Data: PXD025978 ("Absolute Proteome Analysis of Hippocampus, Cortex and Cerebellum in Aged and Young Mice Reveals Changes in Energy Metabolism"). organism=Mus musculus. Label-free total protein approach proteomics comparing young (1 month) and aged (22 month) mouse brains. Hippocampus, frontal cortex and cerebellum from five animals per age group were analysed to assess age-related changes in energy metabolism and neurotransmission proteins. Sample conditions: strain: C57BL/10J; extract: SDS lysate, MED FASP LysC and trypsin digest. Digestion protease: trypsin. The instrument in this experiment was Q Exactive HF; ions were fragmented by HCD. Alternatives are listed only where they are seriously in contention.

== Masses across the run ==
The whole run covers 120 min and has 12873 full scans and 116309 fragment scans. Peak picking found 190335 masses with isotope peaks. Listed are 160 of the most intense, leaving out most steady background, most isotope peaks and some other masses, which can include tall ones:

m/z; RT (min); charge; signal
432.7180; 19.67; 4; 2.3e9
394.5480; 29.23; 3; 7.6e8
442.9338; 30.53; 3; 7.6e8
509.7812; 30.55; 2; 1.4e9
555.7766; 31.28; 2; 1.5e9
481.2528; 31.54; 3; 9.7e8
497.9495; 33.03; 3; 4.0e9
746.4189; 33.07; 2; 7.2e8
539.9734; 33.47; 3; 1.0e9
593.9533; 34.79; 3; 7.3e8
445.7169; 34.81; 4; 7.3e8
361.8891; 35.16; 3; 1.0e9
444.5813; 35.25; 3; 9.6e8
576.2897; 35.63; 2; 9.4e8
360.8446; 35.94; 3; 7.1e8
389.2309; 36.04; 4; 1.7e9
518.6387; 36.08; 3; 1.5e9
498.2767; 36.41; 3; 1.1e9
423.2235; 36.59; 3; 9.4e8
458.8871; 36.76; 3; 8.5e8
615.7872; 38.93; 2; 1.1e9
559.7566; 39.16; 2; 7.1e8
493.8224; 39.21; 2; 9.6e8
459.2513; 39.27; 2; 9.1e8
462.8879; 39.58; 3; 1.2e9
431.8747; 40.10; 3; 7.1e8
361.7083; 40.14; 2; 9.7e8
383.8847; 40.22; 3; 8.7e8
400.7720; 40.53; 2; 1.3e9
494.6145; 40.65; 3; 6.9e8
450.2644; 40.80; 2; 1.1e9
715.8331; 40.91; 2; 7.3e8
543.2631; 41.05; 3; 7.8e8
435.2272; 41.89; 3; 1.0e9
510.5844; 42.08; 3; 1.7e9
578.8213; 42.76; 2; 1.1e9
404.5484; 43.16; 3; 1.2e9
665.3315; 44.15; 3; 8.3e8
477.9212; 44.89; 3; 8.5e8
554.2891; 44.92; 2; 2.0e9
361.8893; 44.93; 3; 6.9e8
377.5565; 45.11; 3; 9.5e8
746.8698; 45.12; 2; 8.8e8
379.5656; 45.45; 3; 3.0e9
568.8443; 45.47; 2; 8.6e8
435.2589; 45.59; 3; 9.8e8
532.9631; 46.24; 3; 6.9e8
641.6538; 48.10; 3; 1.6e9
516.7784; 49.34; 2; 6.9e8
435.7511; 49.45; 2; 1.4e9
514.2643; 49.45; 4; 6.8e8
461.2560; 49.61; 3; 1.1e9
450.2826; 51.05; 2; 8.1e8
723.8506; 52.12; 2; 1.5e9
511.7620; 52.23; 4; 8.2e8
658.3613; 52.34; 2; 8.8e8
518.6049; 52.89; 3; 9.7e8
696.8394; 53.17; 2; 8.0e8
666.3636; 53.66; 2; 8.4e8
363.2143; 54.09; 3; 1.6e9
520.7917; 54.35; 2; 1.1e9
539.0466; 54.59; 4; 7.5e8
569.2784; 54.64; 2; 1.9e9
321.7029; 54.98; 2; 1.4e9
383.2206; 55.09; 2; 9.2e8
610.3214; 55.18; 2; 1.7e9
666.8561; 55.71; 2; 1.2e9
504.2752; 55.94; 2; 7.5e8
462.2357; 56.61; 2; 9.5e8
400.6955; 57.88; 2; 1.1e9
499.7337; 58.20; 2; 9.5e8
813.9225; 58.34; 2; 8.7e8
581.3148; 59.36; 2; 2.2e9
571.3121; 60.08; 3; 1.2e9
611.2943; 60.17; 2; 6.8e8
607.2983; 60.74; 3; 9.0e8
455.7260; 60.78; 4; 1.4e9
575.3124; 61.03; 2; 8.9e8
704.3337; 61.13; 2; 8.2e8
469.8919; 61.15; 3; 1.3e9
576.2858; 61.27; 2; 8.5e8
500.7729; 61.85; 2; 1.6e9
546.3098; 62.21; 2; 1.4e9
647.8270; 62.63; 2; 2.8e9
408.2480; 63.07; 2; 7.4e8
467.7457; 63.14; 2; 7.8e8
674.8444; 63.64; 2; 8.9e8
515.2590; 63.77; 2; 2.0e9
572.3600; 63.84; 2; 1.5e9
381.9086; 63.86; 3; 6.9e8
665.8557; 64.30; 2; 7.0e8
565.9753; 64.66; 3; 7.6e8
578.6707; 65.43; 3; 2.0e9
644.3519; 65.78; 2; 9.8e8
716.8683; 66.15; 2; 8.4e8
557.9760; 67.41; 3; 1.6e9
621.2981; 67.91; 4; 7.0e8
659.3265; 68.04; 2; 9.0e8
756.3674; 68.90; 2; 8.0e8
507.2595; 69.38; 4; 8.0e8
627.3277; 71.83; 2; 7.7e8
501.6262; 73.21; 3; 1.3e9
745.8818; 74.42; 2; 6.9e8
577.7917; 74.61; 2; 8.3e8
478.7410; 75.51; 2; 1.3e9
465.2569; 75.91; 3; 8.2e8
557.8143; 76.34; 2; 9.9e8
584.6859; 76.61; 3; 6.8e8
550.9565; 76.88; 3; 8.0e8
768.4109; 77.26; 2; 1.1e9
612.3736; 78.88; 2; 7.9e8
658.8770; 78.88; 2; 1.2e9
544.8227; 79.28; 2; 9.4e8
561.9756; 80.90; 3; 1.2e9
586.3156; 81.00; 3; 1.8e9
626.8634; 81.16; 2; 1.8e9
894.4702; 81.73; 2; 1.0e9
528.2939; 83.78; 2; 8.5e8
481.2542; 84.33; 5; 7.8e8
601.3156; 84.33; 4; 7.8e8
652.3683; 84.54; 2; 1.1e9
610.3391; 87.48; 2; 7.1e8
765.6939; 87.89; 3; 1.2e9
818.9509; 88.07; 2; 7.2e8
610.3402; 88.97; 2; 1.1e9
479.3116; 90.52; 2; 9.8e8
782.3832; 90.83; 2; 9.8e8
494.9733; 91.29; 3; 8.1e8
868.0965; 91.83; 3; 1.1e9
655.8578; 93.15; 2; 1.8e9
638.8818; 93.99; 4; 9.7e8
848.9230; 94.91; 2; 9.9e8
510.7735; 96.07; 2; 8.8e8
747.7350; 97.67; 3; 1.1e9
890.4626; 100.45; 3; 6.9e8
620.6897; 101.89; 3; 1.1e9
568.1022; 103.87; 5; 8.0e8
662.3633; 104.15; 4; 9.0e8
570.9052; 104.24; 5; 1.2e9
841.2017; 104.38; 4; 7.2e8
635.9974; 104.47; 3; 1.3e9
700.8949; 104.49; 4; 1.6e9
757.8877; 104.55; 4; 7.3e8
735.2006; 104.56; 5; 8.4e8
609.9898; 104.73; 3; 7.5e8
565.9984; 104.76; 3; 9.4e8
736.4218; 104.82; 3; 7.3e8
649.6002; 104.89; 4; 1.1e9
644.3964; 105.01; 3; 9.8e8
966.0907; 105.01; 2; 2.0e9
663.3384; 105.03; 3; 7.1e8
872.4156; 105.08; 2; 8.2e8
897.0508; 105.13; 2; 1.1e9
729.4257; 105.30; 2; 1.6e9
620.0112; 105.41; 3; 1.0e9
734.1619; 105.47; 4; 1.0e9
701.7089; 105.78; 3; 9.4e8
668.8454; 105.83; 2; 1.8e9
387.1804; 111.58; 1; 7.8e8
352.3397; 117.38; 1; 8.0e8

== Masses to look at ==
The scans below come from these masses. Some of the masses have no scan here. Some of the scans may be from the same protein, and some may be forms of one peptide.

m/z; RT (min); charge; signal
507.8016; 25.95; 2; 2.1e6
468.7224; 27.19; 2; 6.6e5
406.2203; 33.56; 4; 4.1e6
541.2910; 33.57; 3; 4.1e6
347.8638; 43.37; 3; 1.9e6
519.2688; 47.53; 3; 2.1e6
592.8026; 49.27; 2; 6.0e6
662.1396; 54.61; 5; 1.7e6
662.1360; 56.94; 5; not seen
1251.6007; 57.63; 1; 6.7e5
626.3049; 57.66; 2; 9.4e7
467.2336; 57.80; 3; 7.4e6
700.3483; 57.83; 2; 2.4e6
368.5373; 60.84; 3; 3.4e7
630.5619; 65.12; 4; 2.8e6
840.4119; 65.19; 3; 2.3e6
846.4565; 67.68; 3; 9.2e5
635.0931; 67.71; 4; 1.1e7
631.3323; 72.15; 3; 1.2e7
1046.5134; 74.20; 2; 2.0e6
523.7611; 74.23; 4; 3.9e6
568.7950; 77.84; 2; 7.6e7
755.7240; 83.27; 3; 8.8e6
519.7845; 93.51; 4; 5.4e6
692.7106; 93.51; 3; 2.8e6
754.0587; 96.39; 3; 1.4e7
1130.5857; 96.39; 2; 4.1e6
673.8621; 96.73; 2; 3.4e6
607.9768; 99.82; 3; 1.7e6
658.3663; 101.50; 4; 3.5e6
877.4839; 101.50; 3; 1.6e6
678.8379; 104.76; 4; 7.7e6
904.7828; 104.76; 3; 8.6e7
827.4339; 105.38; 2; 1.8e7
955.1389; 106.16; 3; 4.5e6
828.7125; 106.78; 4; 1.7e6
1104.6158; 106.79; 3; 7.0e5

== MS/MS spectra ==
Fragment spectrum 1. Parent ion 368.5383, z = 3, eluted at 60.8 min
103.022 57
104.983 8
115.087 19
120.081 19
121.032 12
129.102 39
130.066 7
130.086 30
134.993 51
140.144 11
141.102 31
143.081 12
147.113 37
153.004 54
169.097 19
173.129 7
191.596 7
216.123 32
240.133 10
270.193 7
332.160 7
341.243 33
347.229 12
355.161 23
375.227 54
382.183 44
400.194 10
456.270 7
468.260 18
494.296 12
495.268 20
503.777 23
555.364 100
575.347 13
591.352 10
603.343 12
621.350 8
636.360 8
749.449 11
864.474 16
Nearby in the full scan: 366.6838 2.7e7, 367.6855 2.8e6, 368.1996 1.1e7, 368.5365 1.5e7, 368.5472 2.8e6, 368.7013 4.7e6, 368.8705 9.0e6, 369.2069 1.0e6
Candidates:
1. PAADIRWFK 99%
From: Cell adhesion molecule 2 (Cadm2, Q8BLQ9)
Assignments: 120.081 is F immonium, 129.102 is y1-H2O, 130.086 is y1-NH3, 141.102 is a2, 147.113 is y1, 169.097 is b2, 240.133 is b3, 355.161 is b4, 375.227 is y5^2, 456.270 is int. IRW, 468.260 is y7^2, 495.268 is y8-NH3^2, 503.777 is y8^2, 603.343 is int. IRWF, 636.360 is y4, 749.449 is y5, 864.474 is y6

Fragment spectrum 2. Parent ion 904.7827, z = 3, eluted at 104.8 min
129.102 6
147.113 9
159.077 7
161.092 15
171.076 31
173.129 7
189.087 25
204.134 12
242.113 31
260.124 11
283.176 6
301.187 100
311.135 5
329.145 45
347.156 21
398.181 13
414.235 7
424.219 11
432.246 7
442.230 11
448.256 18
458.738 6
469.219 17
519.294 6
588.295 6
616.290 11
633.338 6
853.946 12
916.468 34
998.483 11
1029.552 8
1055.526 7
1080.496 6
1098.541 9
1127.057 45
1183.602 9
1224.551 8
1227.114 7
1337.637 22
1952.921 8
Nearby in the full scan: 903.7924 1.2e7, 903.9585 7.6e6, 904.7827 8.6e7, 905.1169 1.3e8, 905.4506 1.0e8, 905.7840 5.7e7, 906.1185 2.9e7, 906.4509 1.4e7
Candidates:
1. TSASIGSLCADARMYGVLPWNAFPGK 99%
From: Myelin proteolipid protein (Plp1, P60202)
Assignments: 129.102 is y1-H2O, 147.113 is y1, 159.077 is int. SA, 161.092 is a2, 171.076 is b2-H2O, 189.087 is b2, 204.134 is y2, 242.113 is b3-H2O, 260.124 is b3, 283.176 is y3-H2O, 301.187 is y3, 329.145 is b4-H2O, 347.156 is b4, 398.181 is int. PWN, 442.230 is b5-H2O, 448.256 is y4, 458.738 is y8^2, 469.219 is int. PWNA, 519.294 is y5, 616.290 is int. PWNAF, 633.338 is y6, 853.946 is y15^2, 916.468 is y8, 998.483 is y18^2, 1029.552 is y9, 1098.541 is y20^2, 1127.057 is y21^2, 1183.602 is y22^2, 1227.114 is y23^2

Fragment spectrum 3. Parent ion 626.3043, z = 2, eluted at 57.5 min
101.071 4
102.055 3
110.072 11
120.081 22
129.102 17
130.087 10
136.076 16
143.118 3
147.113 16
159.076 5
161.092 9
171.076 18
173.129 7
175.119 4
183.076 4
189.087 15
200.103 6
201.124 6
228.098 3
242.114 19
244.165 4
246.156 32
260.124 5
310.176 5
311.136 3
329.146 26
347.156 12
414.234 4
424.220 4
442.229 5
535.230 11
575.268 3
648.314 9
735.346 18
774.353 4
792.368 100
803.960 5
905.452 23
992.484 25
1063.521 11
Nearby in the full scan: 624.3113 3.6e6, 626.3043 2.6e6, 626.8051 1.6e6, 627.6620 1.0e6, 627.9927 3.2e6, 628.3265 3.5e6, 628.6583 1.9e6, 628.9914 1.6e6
Relative to scan 2, the neutral mass is about 1460.73 Da lighter. Shared peaks include that scan's b2, b3 and b4.
Candidates:
1. TSASIGSLCADAR 99%
From: Myelin proteolipid protein (Plp1, P60202)
Assignments: 159.076 is int. SA, 161.092 is a2, 171.076 is b2-H2O, 173.129 is int. SI-CO, 175.119 is y1, 189.087 is b2, 201.124 is int. SI, 242.114 is b3-H2O, 246.156 is y2, 260.124 is b3, 329.146 is b4-H2O, 347.156 is b4, 442.229 is b5-H2O, 535.230 is y5, 648.314 is y6, 735.346 is y7, 774.353 is y8-H2O, 792.368 is y8, 905.452 is y9, 992.484 is y10, 1063.521 is y11

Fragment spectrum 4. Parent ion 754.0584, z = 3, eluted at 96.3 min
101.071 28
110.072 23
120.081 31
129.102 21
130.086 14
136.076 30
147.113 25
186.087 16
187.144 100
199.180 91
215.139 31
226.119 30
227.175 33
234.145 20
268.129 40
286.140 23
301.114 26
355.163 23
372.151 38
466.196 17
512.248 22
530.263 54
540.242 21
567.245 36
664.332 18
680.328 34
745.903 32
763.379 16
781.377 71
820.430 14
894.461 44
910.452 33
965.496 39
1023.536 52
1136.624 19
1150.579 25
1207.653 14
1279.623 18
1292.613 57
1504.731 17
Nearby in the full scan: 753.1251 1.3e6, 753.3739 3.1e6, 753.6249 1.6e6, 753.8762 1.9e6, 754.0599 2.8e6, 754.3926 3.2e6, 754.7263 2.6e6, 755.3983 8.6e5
Candidates:
1. IIPSTPFPQEGQALTLTCESK 99%
From: Cell adhesion molecule 2 (Cadm2, Q8BLQ9)
Assignments: 101.071 is Q immonium, 120.081 is F immonium, 129.102 is y1-H2O, 130.086 is y1-NH3, 147.113 is y1, 186.087 is int. GQ, 187.144 is int. LT-CO, 199.180 is a2, 215.139 is int. LT, 226.119 is int. PQ, 227.175 is b2, 234.145 is y2, 268.129 is int. PST-H2O, 286.140 is int. PST, 355.163 is int. PQE, 466.196 is y4, 530.263 is int. PSTPF, 540.242 is int. PQEGQ, 567.245 is y5, 680.328 is y6, 781.377 is y7, 894.461 is y8, 965.496 is y9, 1150.579 is y11, 1279.623 is y12, 1504.731 is y14

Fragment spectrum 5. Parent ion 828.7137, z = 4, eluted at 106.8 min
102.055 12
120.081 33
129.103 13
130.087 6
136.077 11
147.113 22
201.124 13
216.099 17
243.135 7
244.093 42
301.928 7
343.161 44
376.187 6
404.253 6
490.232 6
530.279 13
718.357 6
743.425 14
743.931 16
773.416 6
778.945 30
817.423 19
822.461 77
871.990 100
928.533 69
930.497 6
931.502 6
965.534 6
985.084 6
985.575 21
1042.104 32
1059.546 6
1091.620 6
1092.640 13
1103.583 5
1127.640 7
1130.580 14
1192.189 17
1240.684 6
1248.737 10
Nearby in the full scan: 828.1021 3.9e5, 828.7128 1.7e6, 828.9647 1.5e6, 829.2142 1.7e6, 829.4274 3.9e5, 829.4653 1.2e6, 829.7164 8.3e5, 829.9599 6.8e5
Candidates:
1. NEVFLDVIEAVNLLVSANGNVLRSEIVGSIK 99%
From: AP-1 complex subunit mu-1 (Ap1m1, P35585)
Assignments: 102.055 is E immonium, 120.081 is F immonium, 129.103 is y1-H2O, 130.087 is y1-NH3, 147.113 is y1, 201.124 is int. SI, 216.099 is a2, 243.135 is int. IE, 244.093 is b2, 343.161 is b3, 376.187 is int. EVF, 404.253 is y4, 490.232 is b4, 743.425 is y14^2, 743.931 is y14^2 isotope, 778.945 is y15^2, 817.423 is b7, 822.461 is y16^2, 871.990 is y17^2, 928.533 is y18^2, 930.497 is b8, 931.502 is b8 isotope, 985.084 is y19^2, 1042.104 is y20^2, 1059.546 is b9, 1130.580 is b10, 1240.684 is b23^2

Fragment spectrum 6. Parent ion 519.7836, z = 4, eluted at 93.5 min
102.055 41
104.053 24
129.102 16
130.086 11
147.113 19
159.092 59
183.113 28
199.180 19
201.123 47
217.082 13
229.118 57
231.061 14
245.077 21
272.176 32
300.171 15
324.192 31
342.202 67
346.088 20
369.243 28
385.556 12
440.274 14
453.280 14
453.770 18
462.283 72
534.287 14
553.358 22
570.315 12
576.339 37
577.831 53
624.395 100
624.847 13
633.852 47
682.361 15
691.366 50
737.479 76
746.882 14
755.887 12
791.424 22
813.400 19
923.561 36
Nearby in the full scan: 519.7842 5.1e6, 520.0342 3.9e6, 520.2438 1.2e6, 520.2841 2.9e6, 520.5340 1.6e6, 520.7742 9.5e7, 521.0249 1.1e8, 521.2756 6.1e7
Candidates:
1. MRVFLSGMPELRLGLNDK 90%
From: AP-1 complex subunit mu-1 (Ap1m1, P35585)
Assignments: 102.055 is E immonium, 104.053 is M immonium, 129.102 is y1-H2O, 130.086 is y1-NH3, 147.113 is y1, 324.192 is b5^2, 385.556 is y10^3, 534.287 is b4, 577.831 is y10^2, 791.424 is b7
Probably mixed in: EVLLDEDDDLWIALRHK [z=4] - 229.118 is b2, 342.202 is b3, 440.274 is y3, 553.358 is y4, 570.315 is b5, 624.395 is y5, 737.479 is y6, 923.561 is y7

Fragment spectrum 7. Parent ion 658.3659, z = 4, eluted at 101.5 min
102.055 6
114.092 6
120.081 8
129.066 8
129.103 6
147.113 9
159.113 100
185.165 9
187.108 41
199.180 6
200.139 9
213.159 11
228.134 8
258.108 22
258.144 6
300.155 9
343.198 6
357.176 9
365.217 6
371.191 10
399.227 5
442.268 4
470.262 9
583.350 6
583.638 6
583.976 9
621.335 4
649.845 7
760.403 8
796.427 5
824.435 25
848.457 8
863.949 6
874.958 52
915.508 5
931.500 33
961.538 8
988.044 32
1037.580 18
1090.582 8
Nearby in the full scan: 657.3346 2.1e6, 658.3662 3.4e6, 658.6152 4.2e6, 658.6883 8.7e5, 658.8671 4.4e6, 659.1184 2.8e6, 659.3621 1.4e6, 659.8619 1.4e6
Candidates:
1. SVAGEIVLITGAGHGIGRLTAYEFAK 90%
From: Estradiol 17-beta-dehydrogenase 11 (Hsd17b11, Q9EQ06)
Assignments: 102.055 is E immonium, 120.081 is F immonium, 129.066 is int. AG, 129.103 is y1-H2O, 147.113 is y1, 159.113 is a2, 185.165 is int. IV-CO, 187.108 is b2, 200.139 is y2-H2O, 213.159 is int. IV, 258.108 is int. AGE, 258.144 is b3, 300.155 is int. GEI, 343.198 is int. ITGA, 365.217 is y3, 371.191 is int. AGEI, 399.227 is int. GEIV, 583.638 is y17^3, 583.976 is y17^3 isotope, 621.335 is y18^3, 760.403 is y14^2, 824.435 is y16^2, 874.958 is y17^2, 931.500 is y18^2, 988.044 is y19^2, 1037.580 is y20^2
Probably mixed in: NLEISIDALMAK [z=2] - 228.134 is b2, 357.176 is b3, 470.262 is b4, 848.457 is y8, 961.538 is y9, 1090.582 is y10

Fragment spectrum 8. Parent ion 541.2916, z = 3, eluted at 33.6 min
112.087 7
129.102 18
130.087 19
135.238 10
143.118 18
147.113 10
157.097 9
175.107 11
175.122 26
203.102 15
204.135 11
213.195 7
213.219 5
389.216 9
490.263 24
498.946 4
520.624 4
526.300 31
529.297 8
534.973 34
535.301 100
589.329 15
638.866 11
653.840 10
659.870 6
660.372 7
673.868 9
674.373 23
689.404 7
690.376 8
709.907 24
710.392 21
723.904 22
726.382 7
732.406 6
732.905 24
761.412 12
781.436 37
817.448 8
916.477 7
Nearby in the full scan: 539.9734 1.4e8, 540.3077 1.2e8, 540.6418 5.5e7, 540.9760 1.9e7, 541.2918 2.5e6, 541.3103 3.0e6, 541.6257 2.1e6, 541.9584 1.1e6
Candidates:
1. TTICGKGLSATVTGGQK 99%
From: Myelin proteolipid protein (Plp1, P60202)
Assignments: 129.102 is y1-H2O, 130.087 is y1-NH3, 147.113 is y1, 175.107 is a2, 203.102 is b2, 389.216 is y4, 490.263 is y5, 589.329 is y6, 653.840 is y14^2, 690.376 is y7, 710.392 is y15^2, 761.412 is y8

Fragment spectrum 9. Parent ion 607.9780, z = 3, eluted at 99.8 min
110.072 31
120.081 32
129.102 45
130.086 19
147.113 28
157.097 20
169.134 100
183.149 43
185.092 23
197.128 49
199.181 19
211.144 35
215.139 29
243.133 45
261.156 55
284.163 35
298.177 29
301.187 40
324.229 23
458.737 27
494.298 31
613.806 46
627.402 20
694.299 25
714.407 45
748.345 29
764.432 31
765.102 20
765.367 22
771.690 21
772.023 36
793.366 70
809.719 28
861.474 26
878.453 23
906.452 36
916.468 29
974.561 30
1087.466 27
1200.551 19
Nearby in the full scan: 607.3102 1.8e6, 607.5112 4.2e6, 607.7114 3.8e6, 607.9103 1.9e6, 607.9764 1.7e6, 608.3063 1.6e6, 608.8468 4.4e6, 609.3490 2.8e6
Against scan 2, the neutral mass is about 890.41 Da lighter. Shared peaks include scan 2's y1, y3, y8 and y8^2.
Candidates:
1. DARMYGVLPWNAFPGK 90%
From: Myelin proteolipid protein (Plp1, P60202)
Assignments: 120.081 is F immonium, 129.102 is y1-H2O, 130.086 is y1-NH3, 147.113 is y1, 284.163 is y3-NH3, 301.187 is y3, 458.737 is y8^2, 694.299 is b6, 765.367 is a7, 793.366 is b7, 878.453 is a8, 906.452 is b8, 916.468 is y8

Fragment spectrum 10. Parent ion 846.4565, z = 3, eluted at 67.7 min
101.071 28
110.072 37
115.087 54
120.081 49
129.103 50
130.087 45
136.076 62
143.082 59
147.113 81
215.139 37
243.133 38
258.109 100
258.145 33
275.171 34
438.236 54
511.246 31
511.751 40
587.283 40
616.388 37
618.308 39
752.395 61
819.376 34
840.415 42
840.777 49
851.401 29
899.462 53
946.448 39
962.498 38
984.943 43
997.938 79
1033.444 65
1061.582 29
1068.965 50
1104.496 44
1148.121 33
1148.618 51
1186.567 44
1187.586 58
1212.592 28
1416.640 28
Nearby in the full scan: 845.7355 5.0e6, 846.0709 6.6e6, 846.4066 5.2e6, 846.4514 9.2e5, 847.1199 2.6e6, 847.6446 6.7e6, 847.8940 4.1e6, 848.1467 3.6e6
Candidates:
1. LETGAPRPPATVTNAVSWRSEGIK 60%
2. anything else 40%
From: AP-1 complex subunit mu-1 (Ap1m1, P35585), if the peptide is right
Assignments: 129.103 is y1-H2O, 130.087 is y1-NH3, 147.113 is y1, 215.139 is a2, 243.133 is b2, 258.145 is y5-H2O^2, 438.236 is y7^2, 840.777 is p-NH3^3, 962.498 is y8, 1061.582 is y9, 1148.121 is y22^2, 1148.618 is y22^2 isotope

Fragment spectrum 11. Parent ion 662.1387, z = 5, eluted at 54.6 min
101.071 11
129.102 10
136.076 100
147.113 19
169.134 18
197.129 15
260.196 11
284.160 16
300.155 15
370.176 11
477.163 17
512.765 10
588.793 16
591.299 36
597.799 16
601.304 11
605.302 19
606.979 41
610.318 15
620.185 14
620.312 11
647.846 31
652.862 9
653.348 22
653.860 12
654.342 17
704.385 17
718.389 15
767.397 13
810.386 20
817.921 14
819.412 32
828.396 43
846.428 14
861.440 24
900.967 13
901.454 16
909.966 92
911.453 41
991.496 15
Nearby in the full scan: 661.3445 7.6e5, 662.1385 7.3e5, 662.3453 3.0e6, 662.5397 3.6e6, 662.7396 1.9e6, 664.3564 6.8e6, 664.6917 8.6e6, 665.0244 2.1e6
Candidates:
1. EQRQQSAPVSTLYPSTSNLLTNHQHEGRK 90%
From: Signal transducing adapter molecule 1 (Stam, P70297)
Assignments: 101.071 is Q immonium, 129.102 is y1-H2O, 136.076 is Y immonium, 147.113 is y1, 169.134 is int. PV-CO, 197.129 is int. PV, 284.160 is int. PVS, 370.176 is b6-H2O^2, 512.765 is b9^2, 597.799 is b11-H2O^2, 606.979 is y16^3, 610.318 is y10^2, 654.342 is b12-H2O^2, 767.397 is y13^2, 810.386 is b7-H2O, 817.921 is y14^2, 828.396 is b7, 861.440 is y15^2, 900.967 is y16-H2O^2, 901.454 is y16-NH3^2, 909.966 is y16^2, 991.496 is y17^2

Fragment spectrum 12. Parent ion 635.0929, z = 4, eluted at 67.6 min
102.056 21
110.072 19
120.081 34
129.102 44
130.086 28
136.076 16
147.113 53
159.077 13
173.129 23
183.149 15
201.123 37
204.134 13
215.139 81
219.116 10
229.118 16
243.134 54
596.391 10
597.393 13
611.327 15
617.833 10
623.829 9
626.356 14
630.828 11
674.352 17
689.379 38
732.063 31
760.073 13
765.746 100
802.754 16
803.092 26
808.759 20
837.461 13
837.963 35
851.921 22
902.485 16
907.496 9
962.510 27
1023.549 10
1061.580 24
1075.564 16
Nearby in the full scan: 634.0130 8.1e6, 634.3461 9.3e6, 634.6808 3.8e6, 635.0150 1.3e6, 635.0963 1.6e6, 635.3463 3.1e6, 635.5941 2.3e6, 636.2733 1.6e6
Candidates:
1. LETGAPRPPATVTNAVSWRSEGIK 90%
From: AP-1 complex subunit mu-1 (Ap1m1, P35585)
Assignments: 102.056 is E immonium, 129.102 is y1-H2O, 130.086 is y1-NH3, 147.113 is y1, 159.077 is int. TG, 173.129 is int. TV-CO, 201.123 is int. TV, 215.139 is a2, 243.134 is b2, 623.829 is y11^2, 630.828 is p-NH3^4, 674.352 is y12^2, 689.379 is y19^3, 732.063 is y21^3, 765.746 is y22^3, 808.759 is y23^3, 902.485 is b9-NH3, 962.510 is y8, 1061.580 is y9

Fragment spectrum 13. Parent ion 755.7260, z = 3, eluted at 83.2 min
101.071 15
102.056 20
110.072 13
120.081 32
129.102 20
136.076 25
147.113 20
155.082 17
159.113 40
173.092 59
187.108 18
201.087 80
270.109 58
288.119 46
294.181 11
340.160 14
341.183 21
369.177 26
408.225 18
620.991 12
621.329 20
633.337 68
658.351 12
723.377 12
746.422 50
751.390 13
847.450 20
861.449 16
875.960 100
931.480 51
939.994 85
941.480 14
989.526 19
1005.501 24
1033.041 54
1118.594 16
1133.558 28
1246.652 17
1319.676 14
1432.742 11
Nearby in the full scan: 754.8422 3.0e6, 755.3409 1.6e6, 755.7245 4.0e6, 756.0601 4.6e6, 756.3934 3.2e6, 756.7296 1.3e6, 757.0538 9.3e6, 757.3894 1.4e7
Candidates:
1. AESVQGGETRIYLDLPQNFK 99%
From: E3 ubiquitin-protein ligase RNF14 (Rnf14, Q9JI90)
Assignments: 101.071 is Q immonium, 102.056 is E immonium, 120.081 is F immonium, 129.102 is y1-H2O, 136.076 is Y immonium, 147.113 is y1, 159.113 is int. SV-CO, 173.092 is a2, 187.108 is int. SV, 201.087 is b2, 270.109 is b3-H2O, 288.119 is b3, 294.181 is y2, 340.160 is int. PQN, 369.177 is b4-H2O, 408.225 is y3, 633.337 is y5, 746.422 is y6, 847.450 is y14^2, 861.449 is y7, 875.960 is y15^2, 931.480 is y16-NH3^2, 939.994 is y16^2, 989.526 is y17^2, 1033.041 is y18^2

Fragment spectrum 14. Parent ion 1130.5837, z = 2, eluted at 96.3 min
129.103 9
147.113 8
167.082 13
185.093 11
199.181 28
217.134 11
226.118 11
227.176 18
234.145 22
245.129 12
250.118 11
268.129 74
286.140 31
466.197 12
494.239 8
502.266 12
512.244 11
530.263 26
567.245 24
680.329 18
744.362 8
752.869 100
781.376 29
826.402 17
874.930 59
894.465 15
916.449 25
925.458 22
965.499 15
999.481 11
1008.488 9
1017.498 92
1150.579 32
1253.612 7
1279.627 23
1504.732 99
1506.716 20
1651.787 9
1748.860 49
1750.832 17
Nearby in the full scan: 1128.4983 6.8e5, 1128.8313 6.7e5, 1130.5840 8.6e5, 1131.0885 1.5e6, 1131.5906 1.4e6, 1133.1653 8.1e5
The same neutral mass as scan 4, in a different charge state and at about the same time. Shared peaks include scan 4's y5, y6, y7, y8, y9, y11, y12 and y14.
Candidates:
1. IIPSTPFPQEGQALTLTCESK 99%
From: Cell adhesion molecule 2 (Cadm2, Q8BLQ9)
Assignments: 129.103 is y1-H2O, 147.113 is y1, 167.082 is int. PS-H2O, 185.093 is int. PS, 199.181 is a2, 217.134 is int. PF-CO, 226.118 is int. PQ, 227.176 is b2, 234.145 is y2, 245.129 is int. PF, 268.129 is int. PST-H2O, 286.140 is int. PST, 466.197 is y4, 530.263 is int. PSTPF, 567.245 is y5, 680.329 is y6, 744.362 is y14-NH3^2, 752.869 is y14^2, 781.376 is y7, 826.402 is y15^2, 874.930 is y16^2, 894.465 is y8, 916.449 is y17-H2O^2, 925.458 is y17^2, 965.499 is y9, 1008.488 is y19-H2O^2, 1017.498 is y19^2, 1150.579 is y11, 1279.627 is y12, 1504.732 is y14, 1651.787 is y15, 1748.860 is y16

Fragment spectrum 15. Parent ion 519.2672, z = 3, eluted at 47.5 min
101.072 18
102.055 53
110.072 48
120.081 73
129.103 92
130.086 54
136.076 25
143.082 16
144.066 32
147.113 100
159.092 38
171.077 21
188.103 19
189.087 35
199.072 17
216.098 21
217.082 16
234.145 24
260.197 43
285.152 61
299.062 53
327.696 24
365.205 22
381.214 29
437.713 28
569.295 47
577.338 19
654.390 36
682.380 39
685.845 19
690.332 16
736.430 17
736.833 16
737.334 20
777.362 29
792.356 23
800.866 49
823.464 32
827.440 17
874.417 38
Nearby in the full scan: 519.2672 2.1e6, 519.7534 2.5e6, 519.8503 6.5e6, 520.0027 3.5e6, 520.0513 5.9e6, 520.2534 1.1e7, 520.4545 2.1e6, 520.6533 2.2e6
Candidates:
1. RAHFGLPSVEAEDK 90%
From: AP-1 complex subunit mu-1 (Ap1m1, P35585)
Assignments: 102.055 is E immonium, 110.072 is H immonium, 120.081 is F immonium, 129.103 is y1-H2O, 130.086 is y1-NH3, 147.113 is y1, 285.152 is b5^2, 365.205 is b3, 381.214 is b7-H2O^2, 437.713 is y8^2, 569.295 is b5, 682.380 is b6, 690.332 is y6, 777.362 is y7, 874.417 is y8

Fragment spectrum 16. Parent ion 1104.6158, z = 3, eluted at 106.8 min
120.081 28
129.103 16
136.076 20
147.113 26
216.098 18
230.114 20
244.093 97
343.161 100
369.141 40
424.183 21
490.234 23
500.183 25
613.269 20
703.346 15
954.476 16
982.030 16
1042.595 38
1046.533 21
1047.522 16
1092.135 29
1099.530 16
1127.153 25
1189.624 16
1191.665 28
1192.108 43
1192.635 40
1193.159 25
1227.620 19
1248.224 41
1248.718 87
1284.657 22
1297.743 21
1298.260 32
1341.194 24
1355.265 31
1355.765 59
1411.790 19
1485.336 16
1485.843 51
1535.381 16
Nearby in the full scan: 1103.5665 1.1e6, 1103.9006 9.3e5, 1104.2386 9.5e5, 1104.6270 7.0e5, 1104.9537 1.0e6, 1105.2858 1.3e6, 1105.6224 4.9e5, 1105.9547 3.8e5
Same neutral mass as scan 5, in a different charge state and at about the same time. Recurring here: scan 5's b2, b3, b4 and y1.
Candidates:
1. NEVFLDVIEAVNLLVSANGNVLRSEIVGSIK 90%
From: AP-1 complex subunit mu-1 (Ap1m1, P35585)
Assignments: 120.081 is F immonium, 129.103 is y1-H2O, 147.113 is y1, 216.098 is a2, 244.093 is b2, 343.161 is b3, 490.234 is b4, 1127.153 is y22^2, 1191.665 is y23^2, 1248.224 is y24^2, 1248.718 is y24^2 isotope, 1297.743 is y25^2, 1355.265 is y26^2, 1355.765 is y26^2 isotope, 1411.790 is y27^2, 1485.336 is y28^2, 1485.843 is y14

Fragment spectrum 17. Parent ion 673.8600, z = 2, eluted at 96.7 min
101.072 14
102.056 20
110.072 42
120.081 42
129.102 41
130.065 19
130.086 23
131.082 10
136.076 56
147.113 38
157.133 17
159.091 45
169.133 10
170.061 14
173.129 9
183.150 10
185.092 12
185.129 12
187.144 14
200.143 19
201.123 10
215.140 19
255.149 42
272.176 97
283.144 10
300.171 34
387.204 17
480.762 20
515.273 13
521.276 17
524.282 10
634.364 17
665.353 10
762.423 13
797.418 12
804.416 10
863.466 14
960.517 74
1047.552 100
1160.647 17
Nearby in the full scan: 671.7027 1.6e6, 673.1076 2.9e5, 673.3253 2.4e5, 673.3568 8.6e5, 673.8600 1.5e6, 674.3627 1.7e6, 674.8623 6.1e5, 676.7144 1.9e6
Candidates:
1. WLSPTQLSALCK 99%
From: E3 ubiquitin-protein ligase RNF14 (Rnf14, Q9JI90)
Assignments: 101.072 is Q immonium, 129.102 is y1-H2O, 130.086 is y1-NH3, 147.113 is y1, 157.133 is int. AL-CO, 159.091 is W immonium, 173.129 is int. LS-CO, 185.092 is int. SP, 185.129 is int. AL, 201.123 is int. LS, 272.176 is a2, 300.171 is b2, 387.204 is b3, 480.762 is y9^2, 515.273 is y10-H2O^2, 521.276 is y5, 524.282 is y10^2, 634.364 is y6, 665.353 is p-NH3^2, 762.423 is y7, 863.466 is y8, 960.517 is y9, 1047.552 is y10, 1160.647 is y11

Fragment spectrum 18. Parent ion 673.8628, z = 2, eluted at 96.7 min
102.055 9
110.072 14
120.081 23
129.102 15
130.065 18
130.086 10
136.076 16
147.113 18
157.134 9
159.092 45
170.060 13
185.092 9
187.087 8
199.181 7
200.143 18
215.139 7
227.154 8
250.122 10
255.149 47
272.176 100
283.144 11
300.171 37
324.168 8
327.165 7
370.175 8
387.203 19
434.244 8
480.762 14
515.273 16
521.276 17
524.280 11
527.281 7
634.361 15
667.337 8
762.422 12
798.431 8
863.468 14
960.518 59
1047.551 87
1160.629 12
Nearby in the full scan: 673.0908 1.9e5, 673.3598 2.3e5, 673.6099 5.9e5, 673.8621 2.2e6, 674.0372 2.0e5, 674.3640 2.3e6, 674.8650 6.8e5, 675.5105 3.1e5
The same precursor as scan 17 and at about the same time. Shared peaks include that scan's y6, y7, y8, y9, y9^2, y10, y10^2 and y11.
Candidates:
1. WLSPTQLSALCK 99%
From: E3 ubiquitin-protein ligase RNF14 (Rnf14, Q9JI90)
Assignments: 129.102 is y1-H2O, 130.086 is y1-NH3, 147.113 is y1, 159.092 is W immonium, 185.092 is int. SP, 250.122 is y2, 272.176 is a2, 300.171 is b2, 327.165 is int. PTQ, 387.203 is b3, 434.244 is y4, 480.762 is y9^2, 515.273 is y10-H2O^2, 521.276 is y5, 524.280 is y10^2, 527.281 is int. PTQLS, 634.361 is y6, 762.422 is y7, 863.468 is y8, 960.518 is y9, 1047.551 is y10, 1160.629 is y11

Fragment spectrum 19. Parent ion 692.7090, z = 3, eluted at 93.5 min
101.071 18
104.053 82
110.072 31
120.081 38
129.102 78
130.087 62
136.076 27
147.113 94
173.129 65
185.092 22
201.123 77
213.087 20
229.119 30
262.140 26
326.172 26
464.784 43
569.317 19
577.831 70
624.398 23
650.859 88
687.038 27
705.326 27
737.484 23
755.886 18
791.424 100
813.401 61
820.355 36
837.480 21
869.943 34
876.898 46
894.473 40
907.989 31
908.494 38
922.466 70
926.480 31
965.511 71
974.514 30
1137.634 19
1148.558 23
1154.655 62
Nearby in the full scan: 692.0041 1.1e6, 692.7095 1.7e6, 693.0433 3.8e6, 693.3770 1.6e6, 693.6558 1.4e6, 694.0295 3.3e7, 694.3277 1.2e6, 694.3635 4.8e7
Same neutral mass as scan 6, at another charge and at about the same time. Recurring here: that scan's b7, y1 and y10^2.
Candidates:
1. MRVFLSGMPELRLGLNDK 90%
From: AP-1 complex subunit mu-1 (Ap1m1, P35585)
Assignments: 104.053 is M immonium, 120.081 is F immonium, 129.102 is y1-H2O, 130.087 is y1-NH3, 147.113 is y1, 173.129 is int. LS-CO, 201.123 is int. LS, 262.140 is y2, 464.784 is y8^2, 569.317 is y10-NH3^2, 577.831 is y10^2, 687.038 is p-NH3^3, 791.424 is b7, 894.473 is a8, 907.989 is b16^2, 908.494 is b16^2 isotope, 922.466 is b8, 965.511 is b17^2, 1137.634 is y10-NH3, 1148.558 is b10, 1154.655 is y10

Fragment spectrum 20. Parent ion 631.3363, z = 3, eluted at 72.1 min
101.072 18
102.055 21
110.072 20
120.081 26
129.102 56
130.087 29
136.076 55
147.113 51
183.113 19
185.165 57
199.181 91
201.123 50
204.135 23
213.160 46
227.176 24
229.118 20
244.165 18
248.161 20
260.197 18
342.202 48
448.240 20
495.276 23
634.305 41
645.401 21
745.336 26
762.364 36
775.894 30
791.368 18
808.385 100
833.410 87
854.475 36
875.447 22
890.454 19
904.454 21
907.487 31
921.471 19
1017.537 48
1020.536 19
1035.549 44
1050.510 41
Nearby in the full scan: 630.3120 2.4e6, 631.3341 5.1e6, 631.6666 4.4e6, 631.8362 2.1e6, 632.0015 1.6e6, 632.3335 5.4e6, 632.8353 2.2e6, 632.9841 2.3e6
Candidates:
1. LIDLRNEYLQADEATK 90%
From: E3 ubiquitin-protein ligase RNF14 (Rnf14, Q9JI90)
Assignments: 101.072 is Q immonium, 102.055 is E immonium, 129.102 is y1-H2O, 130.087 is y1-NH3, 136.076 is Y immonium, 147.113 is y1, 199.181 is a2, 201.123 is int. ID-CO, 227.176 is b2, 229.118 is int. ID, 248.161 is y2, 342.202 is b3, 448.240 is y4, 634.305 is y6, 745.336 is y7-NH3, 762.364 is y7, 775.894 is y13^2, 833.410 is y14^2, 854.475 is b7, 875.447 is y8, 1017.537 is b8

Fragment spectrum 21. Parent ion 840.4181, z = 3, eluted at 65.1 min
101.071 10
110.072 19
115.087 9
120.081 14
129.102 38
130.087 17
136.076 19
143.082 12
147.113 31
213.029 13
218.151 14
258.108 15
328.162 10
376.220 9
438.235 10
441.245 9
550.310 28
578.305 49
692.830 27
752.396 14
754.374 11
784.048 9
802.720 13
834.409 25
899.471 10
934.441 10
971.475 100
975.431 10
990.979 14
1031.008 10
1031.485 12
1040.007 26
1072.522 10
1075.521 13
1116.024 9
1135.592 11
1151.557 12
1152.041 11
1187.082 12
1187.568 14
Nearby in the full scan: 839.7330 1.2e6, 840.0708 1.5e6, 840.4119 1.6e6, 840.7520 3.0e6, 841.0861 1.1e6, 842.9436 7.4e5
Candidates:
1. LGAQAHPFVVDCSQREEIYSAAK 90%
From: Estradiol 17-beta-dehydrogenase 11 (Hsd17b11, Q9EQ06)
Assignments: 101.071 is Q immonium, 110.072 is H immonium, 115.087 is int. AA-CO, 120.081 is F immonium, 129.102 is y1-H2O, 130.087 is y1-NH3, 136.076 is Y immonium, 143.082 is int. AA, 147.113 is y1, 218.151 is y2, 328.162 is int. GAQA, 376.220 is y4, 441.245 is b5, 550.310 is a6, 578.305 is b6, 692.830 is y12^2, 802.720 is y22^3, 834.409 is p-H2O^3, 934.441 is b17^2, 971.475 is y17^2, 990.979 is b18^2, 1031.008 is y18-H2O^2, 1031.485 is y18-NH3^2, 1040.007 is y18^2, 1072.522 is b19^2, 1075.521 is y19^2, 1116.024 is b20^2, 1135.592 is b11, 1151.557 is b21^2, 1187.082 is b22^2

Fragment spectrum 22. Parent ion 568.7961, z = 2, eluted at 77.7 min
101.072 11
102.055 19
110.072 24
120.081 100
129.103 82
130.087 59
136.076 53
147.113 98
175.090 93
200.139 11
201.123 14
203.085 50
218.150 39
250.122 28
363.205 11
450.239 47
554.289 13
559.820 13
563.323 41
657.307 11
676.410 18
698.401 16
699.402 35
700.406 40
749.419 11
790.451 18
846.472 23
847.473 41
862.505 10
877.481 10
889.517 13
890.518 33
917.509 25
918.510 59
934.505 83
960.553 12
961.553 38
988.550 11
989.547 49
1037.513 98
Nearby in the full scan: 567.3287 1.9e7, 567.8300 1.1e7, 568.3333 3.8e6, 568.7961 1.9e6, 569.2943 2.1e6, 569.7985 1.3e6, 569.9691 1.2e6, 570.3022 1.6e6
Candidates:
1. VCGSNLLSICK 99%
From: Myelin proteolipid protein (Plp1, P60202)
Assignments: 129.103 is y1-H2O, 130.087 is y1-NH3, 147.113 is y1, 175.090 is a2, 201.123 is int. LS, 203.085 is b2, 250.122 is y2, 363.205 is y3, 450.239 is y4, 563.323 is y5, 676.410 is y6, 790.451 is y7, 877.481 is y8, 934.505 is y9, 1037.513 is y10

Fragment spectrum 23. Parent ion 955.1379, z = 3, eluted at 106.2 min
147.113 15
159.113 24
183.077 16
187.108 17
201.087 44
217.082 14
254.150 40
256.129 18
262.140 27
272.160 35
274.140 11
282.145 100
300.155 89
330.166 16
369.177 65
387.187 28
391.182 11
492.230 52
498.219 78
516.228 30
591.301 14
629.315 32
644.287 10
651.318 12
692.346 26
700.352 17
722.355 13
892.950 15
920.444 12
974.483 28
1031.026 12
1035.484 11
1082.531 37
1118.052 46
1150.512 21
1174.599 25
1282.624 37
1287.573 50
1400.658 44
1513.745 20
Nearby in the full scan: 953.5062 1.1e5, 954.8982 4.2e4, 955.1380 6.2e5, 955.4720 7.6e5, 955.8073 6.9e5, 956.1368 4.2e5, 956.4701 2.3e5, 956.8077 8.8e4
Candidates:
1. [+42.0106]-ASVSELACIYSALILHDDEVTVTEDK 99%
From: Large ribosomal subunit protein P1 (Rplp1, P47955)
Assignments: 147.113 is y1, 159.113 is int. SV-CO, 183.077 is b2-H2O, 187.108 is int. SV, 201.087 is b2, 217.082 is int. SE, 256.129 is int. SVS-H2O, 262.140 is y2, 272.160 is a3, 274.140 is int. SVS, 282.145 is b3-H2O, 300.155 is b3, 330.166 is int. SEL, 369.177 is b4-H2O, 387.187 is b4, 391.182 is y3, 492.230 is y4, 498.219 is b5-H2O, 516.228 is b5, 591.301 is y5, 629.315 is b6, 644.287 is y11^2, 692.346 is y6, 700.352 is b7, 892.950 is y16^2, 974.483 is y17^2, 1031.026 is y18^2, 1035.484 is y9, 1082.531 is y19^2, 1118.052 is y20^2, 1150.512 is y10, 1174.599 is y21^2, 1282.624 is y23^2, 1287.573 is y11, 1400.658 is y12, 1513.745 is y13

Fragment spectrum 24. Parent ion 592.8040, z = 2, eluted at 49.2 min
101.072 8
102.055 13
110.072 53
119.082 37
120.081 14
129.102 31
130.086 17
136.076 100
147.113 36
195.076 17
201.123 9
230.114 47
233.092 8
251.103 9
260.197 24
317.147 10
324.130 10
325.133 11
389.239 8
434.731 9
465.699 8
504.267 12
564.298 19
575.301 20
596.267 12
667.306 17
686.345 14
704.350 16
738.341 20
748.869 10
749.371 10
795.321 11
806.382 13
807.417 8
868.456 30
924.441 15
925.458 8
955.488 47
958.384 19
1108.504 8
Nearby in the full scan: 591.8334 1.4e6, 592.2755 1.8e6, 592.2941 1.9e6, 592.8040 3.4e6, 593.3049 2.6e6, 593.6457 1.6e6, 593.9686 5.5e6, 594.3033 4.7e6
Candidates:
1. TQSPYNLAYK 50%
2. anything else 50%
From: Renin receptor (Atp6ap2, Q9CYN9), if the peptide is right
Assignments: 101.072 is Q immonium, 129.102 is y1-H2O, 130.086 is y1-NH3, 136.076 is Y immonium, 147.113 is y1, 230.114 is b2, 317.147 is b3, 434.731 is y7^2, 868.456 is y7, 955.488 is y8

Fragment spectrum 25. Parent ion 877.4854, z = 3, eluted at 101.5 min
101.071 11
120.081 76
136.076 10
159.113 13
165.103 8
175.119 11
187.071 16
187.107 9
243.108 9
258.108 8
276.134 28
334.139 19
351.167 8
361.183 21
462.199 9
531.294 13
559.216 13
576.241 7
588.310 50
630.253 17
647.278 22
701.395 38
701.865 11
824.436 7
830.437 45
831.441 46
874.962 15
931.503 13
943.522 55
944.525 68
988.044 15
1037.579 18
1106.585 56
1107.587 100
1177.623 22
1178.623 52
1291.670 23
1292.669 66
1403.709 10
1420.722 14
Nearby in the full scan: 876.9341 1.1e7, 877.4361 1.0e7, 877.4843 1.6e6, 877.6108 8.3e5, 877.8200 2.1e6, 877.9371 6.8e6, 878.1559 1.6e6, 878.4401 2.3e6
The same neutral mass as scan 7, in a different charge state and at about the same time. The peaks in common include that scan's b2, y16^2, y17^2, y18^2, y19^2 and y20^2.
Candidates:
1. SVAGEIVLITGAGHGIGRLTAYEFAK 60%
2. anything else 40%
From: Estradiol 17-beta-dehydrogenase 11 (Hsd17b11, Q9EQ06), if the peptide is right
Assignments: 120.081 is F immonium, 136.076 is Y immonium, 159.113 is a2, 187.107 is b2, 258.108 is int. AGE, 824.436 is y16^2, 874.962 is y17^2, 931.503 is y18^2, 988.044 is y19^2, 1037.579 is y20^2
Probably mixed in: DAFQNAYLELGGLGER [z=2] - 175.119 is y1, 187.071 is b2, 334.139 is b3, 361.183 is y3, 462.199 is b4, 531.294 is y5, 576.241 is b5, 588.310 is y6, 647.278 is b6, 701.395 is y7, 830.437 is y8, 943.522 is y9, 1106.585 is y10, 1177.623 is y11, 1291.670 is y12

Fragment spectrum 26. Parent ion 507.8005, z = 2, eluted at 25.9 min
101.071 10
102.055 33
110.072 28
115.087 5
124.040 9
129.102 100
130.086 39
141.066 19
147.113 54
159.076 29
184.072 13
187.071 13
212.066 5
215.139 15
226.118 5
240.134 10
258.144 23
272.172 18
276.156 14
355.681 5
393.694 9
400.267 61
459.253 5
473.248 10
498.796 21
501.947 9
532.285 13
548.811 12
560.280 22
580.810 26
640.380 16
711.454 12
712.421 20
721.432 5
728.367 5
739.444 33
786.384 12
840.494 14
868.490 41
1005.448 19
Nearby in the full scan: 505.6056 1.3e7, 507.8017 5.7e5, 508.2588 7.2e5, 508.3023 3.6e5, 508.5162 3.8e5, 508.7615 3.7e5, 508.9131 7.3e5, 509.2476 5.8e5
Candidates: not identified

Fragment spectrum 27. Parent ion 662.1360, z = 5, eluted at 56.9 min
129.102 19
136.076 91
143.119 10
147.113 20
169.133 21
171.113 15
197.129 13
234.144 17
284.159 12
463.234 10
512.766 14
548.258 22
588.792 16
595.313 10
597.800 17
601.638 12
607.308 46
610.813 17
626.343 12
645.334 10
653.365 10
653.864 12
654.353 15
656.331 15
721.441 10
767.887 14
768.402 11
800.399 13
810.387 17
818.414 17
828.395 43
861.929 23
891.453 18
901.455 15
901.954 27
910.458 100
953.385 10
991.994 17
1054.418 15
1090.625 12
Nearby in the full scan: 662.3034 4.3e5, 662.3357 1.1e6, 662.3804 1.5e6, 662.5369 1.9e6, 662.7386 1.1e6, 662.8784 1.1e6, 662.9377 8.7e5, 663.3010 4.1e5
Same precursor as scan 11, but 2 min later. Shared peaks include scan 11's b7, b9^2 and y1.
Candidates:
1. EQRQQSAPVSTLYPSTSNLLTNHQHEGRK 60%
2. anything else 40%
From: Signal transducing adapter molecule 1 (Stam, P70297), if the peptide is right
Assignments: 129.102 is y1-H2O, 136.076 is Y immonium, 147.113 is y1, 284.159 is int. PVS, 463.234 is b8^2, 512.766 is b9^2, 597.800 is b11-H2O^2, 626.343 is y5, 800.399 is a7, 810.387 is b7-H2O, 828.395 is b7, 891.453 is y7, 901.455 is y16-NH3^2, 901.954 is y16-NH3^2 isotope

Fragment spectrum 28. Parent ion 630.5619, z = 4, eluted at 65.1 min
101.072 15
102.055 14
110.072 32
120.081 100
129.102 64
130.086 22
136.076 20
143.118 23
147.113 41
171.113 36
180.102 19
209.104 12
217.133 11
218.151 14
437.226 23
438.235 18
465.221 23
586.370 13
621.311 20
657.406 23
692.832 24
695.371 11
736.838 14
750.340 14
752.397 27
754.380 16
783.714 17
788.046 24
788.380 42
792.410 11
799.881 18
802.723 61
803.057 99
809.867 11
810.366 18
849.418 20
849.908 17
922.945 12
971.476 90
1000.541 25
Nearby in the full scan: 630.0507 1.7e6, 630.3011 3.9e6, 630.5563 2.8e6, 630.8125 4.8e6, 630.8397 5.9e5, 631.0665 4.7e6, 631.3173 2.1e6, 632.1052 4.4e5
Same neutral mass as scan 21, in a different charge state and at about the same time. Shared peaks include scan 21's y1, y2, y12^2, y17^2 and y22^3.
Candidates:
1. LGAQAHPFVVDCSQREEIYSAAK 90%
From: Estradiol 17-beta-dehydrogenase 11 (Hsd17b11, Q9EQ06)
Assignments: 101.072 is Q immonium, 102.055 is E immonium, 110.072 is H immonium, 120.081 is F immonium, 129.102 is y1-H2O, 130.086 is y1-NH3, 136.076 is Y immonium, 143.118 is a2, 147.113 is y1, 171.113 is b2, 180.102 is y4-NH3^2, 209.104 is int. AH, 218.151 is y2, 692.832 is y12^2, 750.340 is y13^2, 783.714 is y21^3, 799.881 is y14^2, 802.723 is y22^3, 803.057 is y22^3 isotope, 849.418 is y15^2, 922.945 is y16^2, 971.476 is y17^2

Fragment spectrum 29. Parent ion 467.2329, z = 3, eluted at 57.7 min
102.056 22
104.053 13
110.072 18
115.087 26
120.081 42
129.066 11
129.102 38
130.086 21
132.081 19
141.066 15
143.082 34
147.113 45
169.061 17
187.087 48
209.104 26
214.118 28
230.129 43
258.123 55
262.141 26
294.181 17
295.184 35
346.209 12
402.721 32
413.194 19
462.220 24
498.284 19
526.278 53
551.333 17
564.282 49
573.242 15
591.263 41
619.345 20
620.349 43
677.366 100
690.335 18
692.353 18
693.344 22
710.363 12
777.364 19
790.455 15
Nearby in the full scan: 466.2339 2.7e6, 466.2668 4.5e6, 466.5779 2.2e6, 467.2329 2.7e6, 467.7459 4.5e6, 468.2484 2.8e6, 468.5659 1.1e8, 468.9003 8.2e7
Relative to scan 15, the neutral mass is about 156.10 Da lighter. Recurring here: scan 15's y1, y6 and y7. Moved by the same mass: scan 15's b3 to 209.104 (b2 here), b5 to 413.194 (b4 here), b6 to 526.278 (b5 here).
Candidates:
1. AHFGLPSVEAEDK 99%
From: AP-1 complex subunit mu-1 (Ap1m1, P35585)
Assignments: 102.056 is E immonium, 110.072 is H immonium, 120.081 is F immonium, 129.102 is y1-H2O, 130.086 is y1-NH3, 147.113 is y1, 187.087 is y3-H2O^2, 209.104 is b2, 262.141 is y2, 413.194 is b4, 462.220 is y4, 498.284 is a5, 526.278 is b5, 591.263 is y5, 690.335 is y6, 692.353 is b7-H2O, 710.363 is b7, 777.364 is y7

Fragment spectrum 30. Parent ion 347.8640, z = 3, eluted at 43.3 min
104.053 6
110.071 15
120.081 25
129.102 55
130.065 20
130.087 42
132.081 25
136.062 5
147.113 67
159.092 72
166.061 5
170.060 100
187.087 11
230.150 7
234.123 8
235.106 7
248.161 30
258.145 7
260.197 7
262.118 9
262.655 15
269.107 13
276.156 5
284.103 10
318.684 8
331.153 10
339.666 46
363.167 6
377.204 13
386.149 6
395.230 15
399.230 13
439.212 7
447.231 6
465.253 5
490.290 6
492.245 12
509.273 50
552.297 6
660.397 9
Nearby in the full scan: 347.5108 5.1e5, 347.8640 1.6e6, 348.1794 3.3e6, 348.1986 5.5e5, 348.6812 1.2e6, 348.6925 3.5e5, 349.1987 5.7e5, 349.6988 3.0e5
Candidates:
1. LMHGILTEK 99%
From: Estradiol 17-beta-dehydrogenase 11 (Hsd17b11, Q9EQ06)
Assignments: 104.053 is M immonium, 110.071 is H immonium, 129.102 is y1-H2O, 130.087 is y1-NH3, 147.113 is y1, 258.145 is y2-H2O, 276.156 is y2, 377.204 is y3, 399.230 is y7^2, 439.212 is b4, 490.290 is y4, 552.297 is b5, 660.397 is y6

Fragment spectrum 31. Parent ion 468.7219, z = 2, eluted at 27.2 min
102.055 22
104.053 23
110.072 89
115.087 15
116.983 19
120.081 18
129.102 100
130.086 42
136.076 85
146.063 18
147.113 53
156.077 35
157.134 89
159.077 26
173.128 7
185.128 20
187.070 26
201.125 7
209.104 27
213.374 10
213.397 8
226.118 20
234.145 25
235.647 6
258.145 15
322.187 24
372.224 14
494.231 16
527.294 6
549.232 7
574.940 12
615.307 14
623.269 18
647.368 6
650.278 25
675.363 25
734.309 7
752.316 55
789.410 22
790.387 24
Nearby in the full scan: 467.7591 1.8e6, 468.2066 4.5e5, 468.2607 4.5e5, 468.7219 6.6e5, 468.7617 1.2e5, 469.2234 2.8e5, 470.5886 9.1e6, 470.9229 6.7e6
Candidates:
1. ALEEMESK 99%
From: E3 ubiquitin-protein ligase RNF14 (Rnf14, Q9JI90)
Assignments: 102.055 is E immonium, 104.053 is M immonium, 129.102 is y1-H2O, 130.086 is y1-NH3, 147.113 is y1, 157.134 is a2, 185.128 is b2, 234.145 is y2, 494.231 is y4, 623.269 is y5, 734.309 is y6-H2O, 752.316 is y6

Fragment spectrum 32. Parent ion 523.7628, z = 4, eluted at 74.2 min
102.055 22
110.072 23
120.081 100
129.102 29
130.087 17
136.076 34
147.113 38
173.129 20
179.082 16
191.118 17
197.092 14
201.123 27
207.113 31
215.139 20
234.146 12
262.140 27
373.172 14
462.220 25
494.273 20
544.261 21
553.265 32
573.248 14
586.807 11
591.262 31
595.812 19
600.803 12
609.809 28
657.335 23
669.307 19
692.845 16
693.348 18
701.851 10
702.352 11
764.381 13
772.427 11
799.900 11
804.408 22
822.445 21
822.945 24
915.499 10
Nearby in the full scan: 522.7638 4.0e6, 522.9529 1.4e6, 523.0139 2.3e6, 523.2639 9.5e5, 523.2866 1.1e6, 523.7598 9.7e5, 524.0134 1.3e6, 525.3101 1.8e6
Relative to scan 29, this peptide measures about 692.35 Da heavier. The peaks in common include scan 29's y1, y2, y4 and y5.
Candidates:
1. EYLMRAHFGLPSVEAEDK 99%
From: AP-1 complex subunit mu-1 (Ap1m1, P35585)
Assignments: 102.055 is a1, 110.072 is H immonium, 120.081 is F immonium, 129.102 is y1-H2O, 130.087 is y1-NH3, 136.076 is Y immonium, 147.113 is y1, 262.140 is y2, 373.172 is y3-H2O, 462.220 is y4, 544.261 is b9-H2O^2, 553.265 is b9^2, 573.248 is y5-H2O, 591.262 is y5, 600.803 is b10-H2O^2, 609.809 is b10^2, 692.845 is b12-H2O^2, 693.348 is b12-H2O^2 isotope, 701.851 is b12^2, 702.352 is b12^2 isotope, 764.381 is b6

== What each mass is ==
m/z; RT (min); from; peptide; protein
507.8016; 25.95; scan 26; unknown; -
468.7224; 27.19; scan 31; ALEEMESK; Rnf14
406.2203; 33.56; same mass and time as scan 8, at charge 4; TTICGKGLSATVTGGQK; Plp1
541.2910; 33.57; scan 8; TTICGKGLSATVTGGQK; Plp1
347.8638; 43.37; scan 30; LMHGILTEK; Hsd17b11
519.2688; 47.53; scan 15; RAHFGLPSVEAEDK; Ap1m1
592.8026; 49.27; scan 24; TQSPYNLAYK (uncertain); Atp6ap2, if the peptide is right
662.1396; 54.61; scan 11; EQRQQSAPVSTLYPSTSNLLTNHQHEGRK; Stam
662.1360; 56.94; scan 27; EQRQQSAPVSTLYPSTSNLLTNHQHEGRK (uncertain); Stam, if the peptide is right
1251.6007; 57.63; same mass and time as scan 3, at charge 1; TSASIGSLCADAR; Plp1
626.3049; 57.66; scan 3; TSASIGSLCADAR; Plp1
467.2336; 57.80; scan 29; AHFGLPSVEAEDK; Ap1m1
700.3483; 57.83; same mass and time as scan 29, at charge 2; AHFGLPSVEAEDK; Ap1m1
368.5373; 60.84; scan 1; PAADIRWFK; Cadm2
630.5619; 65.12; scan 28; LGAQAHPFVVDCSQREEIYSAAK; Hsd17b11
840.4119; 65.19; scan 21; LGAQAHPFVVDCSQREEIYSAAK; Hsd17b11
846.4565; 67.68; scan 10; LETGAPRPPATVTNAVSWRSEGIK (uncertain); Ap1m1, if the peptide is right
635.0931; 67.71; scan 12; LETGAPRPPATVTNAVSWRSEGIK; Ap1m1
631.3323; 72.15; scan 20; LIDLRNEYLQADEATK; Rnf14
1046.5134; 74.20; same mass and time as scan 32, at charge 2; EYLMRAHFGLPSVEAEDK; Ap1m1
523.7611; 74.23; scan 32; EYLMRAHFGLPSVEAEDK; Ap1m1
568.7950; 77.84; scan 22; VCGSNLLSICK; Plp1
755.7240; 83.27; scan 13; AESVQGGETRIYLDLPQNFK; Rnf14
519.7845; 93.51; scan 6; MRVFLSGMPELRLGLNDK; Ap1m1
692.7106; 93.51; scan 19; MRVFLSGMPELRLGLNDK; Ap1m1
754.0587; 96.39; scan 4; IIPSTPFPQEGQALTLTCESK; Cadm2
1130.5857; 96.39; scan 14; IIPSTPFPQEGQALTLTCESK; Cadm2
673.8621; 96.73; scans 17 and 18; WLSPTQLSALCK; Rnf14
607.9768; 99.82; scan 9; DARMYGVLPWNAFPGK; Plp1
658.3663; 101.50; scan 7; SVAGEIVLITGAGHGIGRLTAYEFAK; Hsd17b11
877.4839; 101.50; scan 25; SVAGEIVLITGAGHGIGRLTAYEFAK (uncertain); Hsd17b11, if the peptide is right
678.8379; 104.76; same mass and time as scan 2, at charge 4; TSASIGSLCADARMYGVLPWNAFPGK; Plp1
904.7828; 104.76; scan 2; TSASIGSLCADARMYGVLPWNAFPGK; Plp1
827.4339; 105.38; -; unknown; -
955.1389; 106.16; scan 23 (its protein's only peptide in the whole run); [+42.0106]-ASVSELACIYSALILHDDEVTVTEDK; Rplp1 (rests on one peptide)
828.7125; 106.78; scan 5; NEVFLDVIEAVNLLVSANGNVLRSEIVGSIK; Ap1m1
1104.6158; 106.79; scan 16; NEVFLDVIEAVNLLVSANGNVLRSEIVGSIK; Ap1m1

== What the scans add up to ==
- Scans 1, 4 and 14: 2 peptides of Cell adhesion molecule 2 (Cadm2, Q8BLQ9). These scans cover residues 153-161 and 231-251 of its 435 residues.
- Scans 2, 3, 8, 9 and 22: 5 peptides of Myelin proteolipid protein (Plp1, P60202). These scans cover residues 106-122 and 193-229 of its 277 residues.
- Scans 5, 6, 12, 15, 16, 19, 29 and 32: 6 peptides of AP-1 complex subunit mu-1 (Ap1m1, P35585). These scans cover residues 142-165, 169-217 and 353-370 of its 423 residues. Scan 10 may belong here too.
- Scans 7, 21, 28 and 30: 3 peptides of Estradiol 17-beta-dehydrogenase 11 (Hsd17b11, Q9EQ06). These scans cover residues 33-58, 83-105 and 246-254 of its 298 residues. Scan 25 may belong here too.
- Scans 13, 17, 18, 20 and 31: 4 peptides of E3 ubiquitin-protein ligase RNF14 (Rnf14, Q9JI90). These scans cover residues 28-47, 97-108, 358-373 and 388-395 of its 485 residues.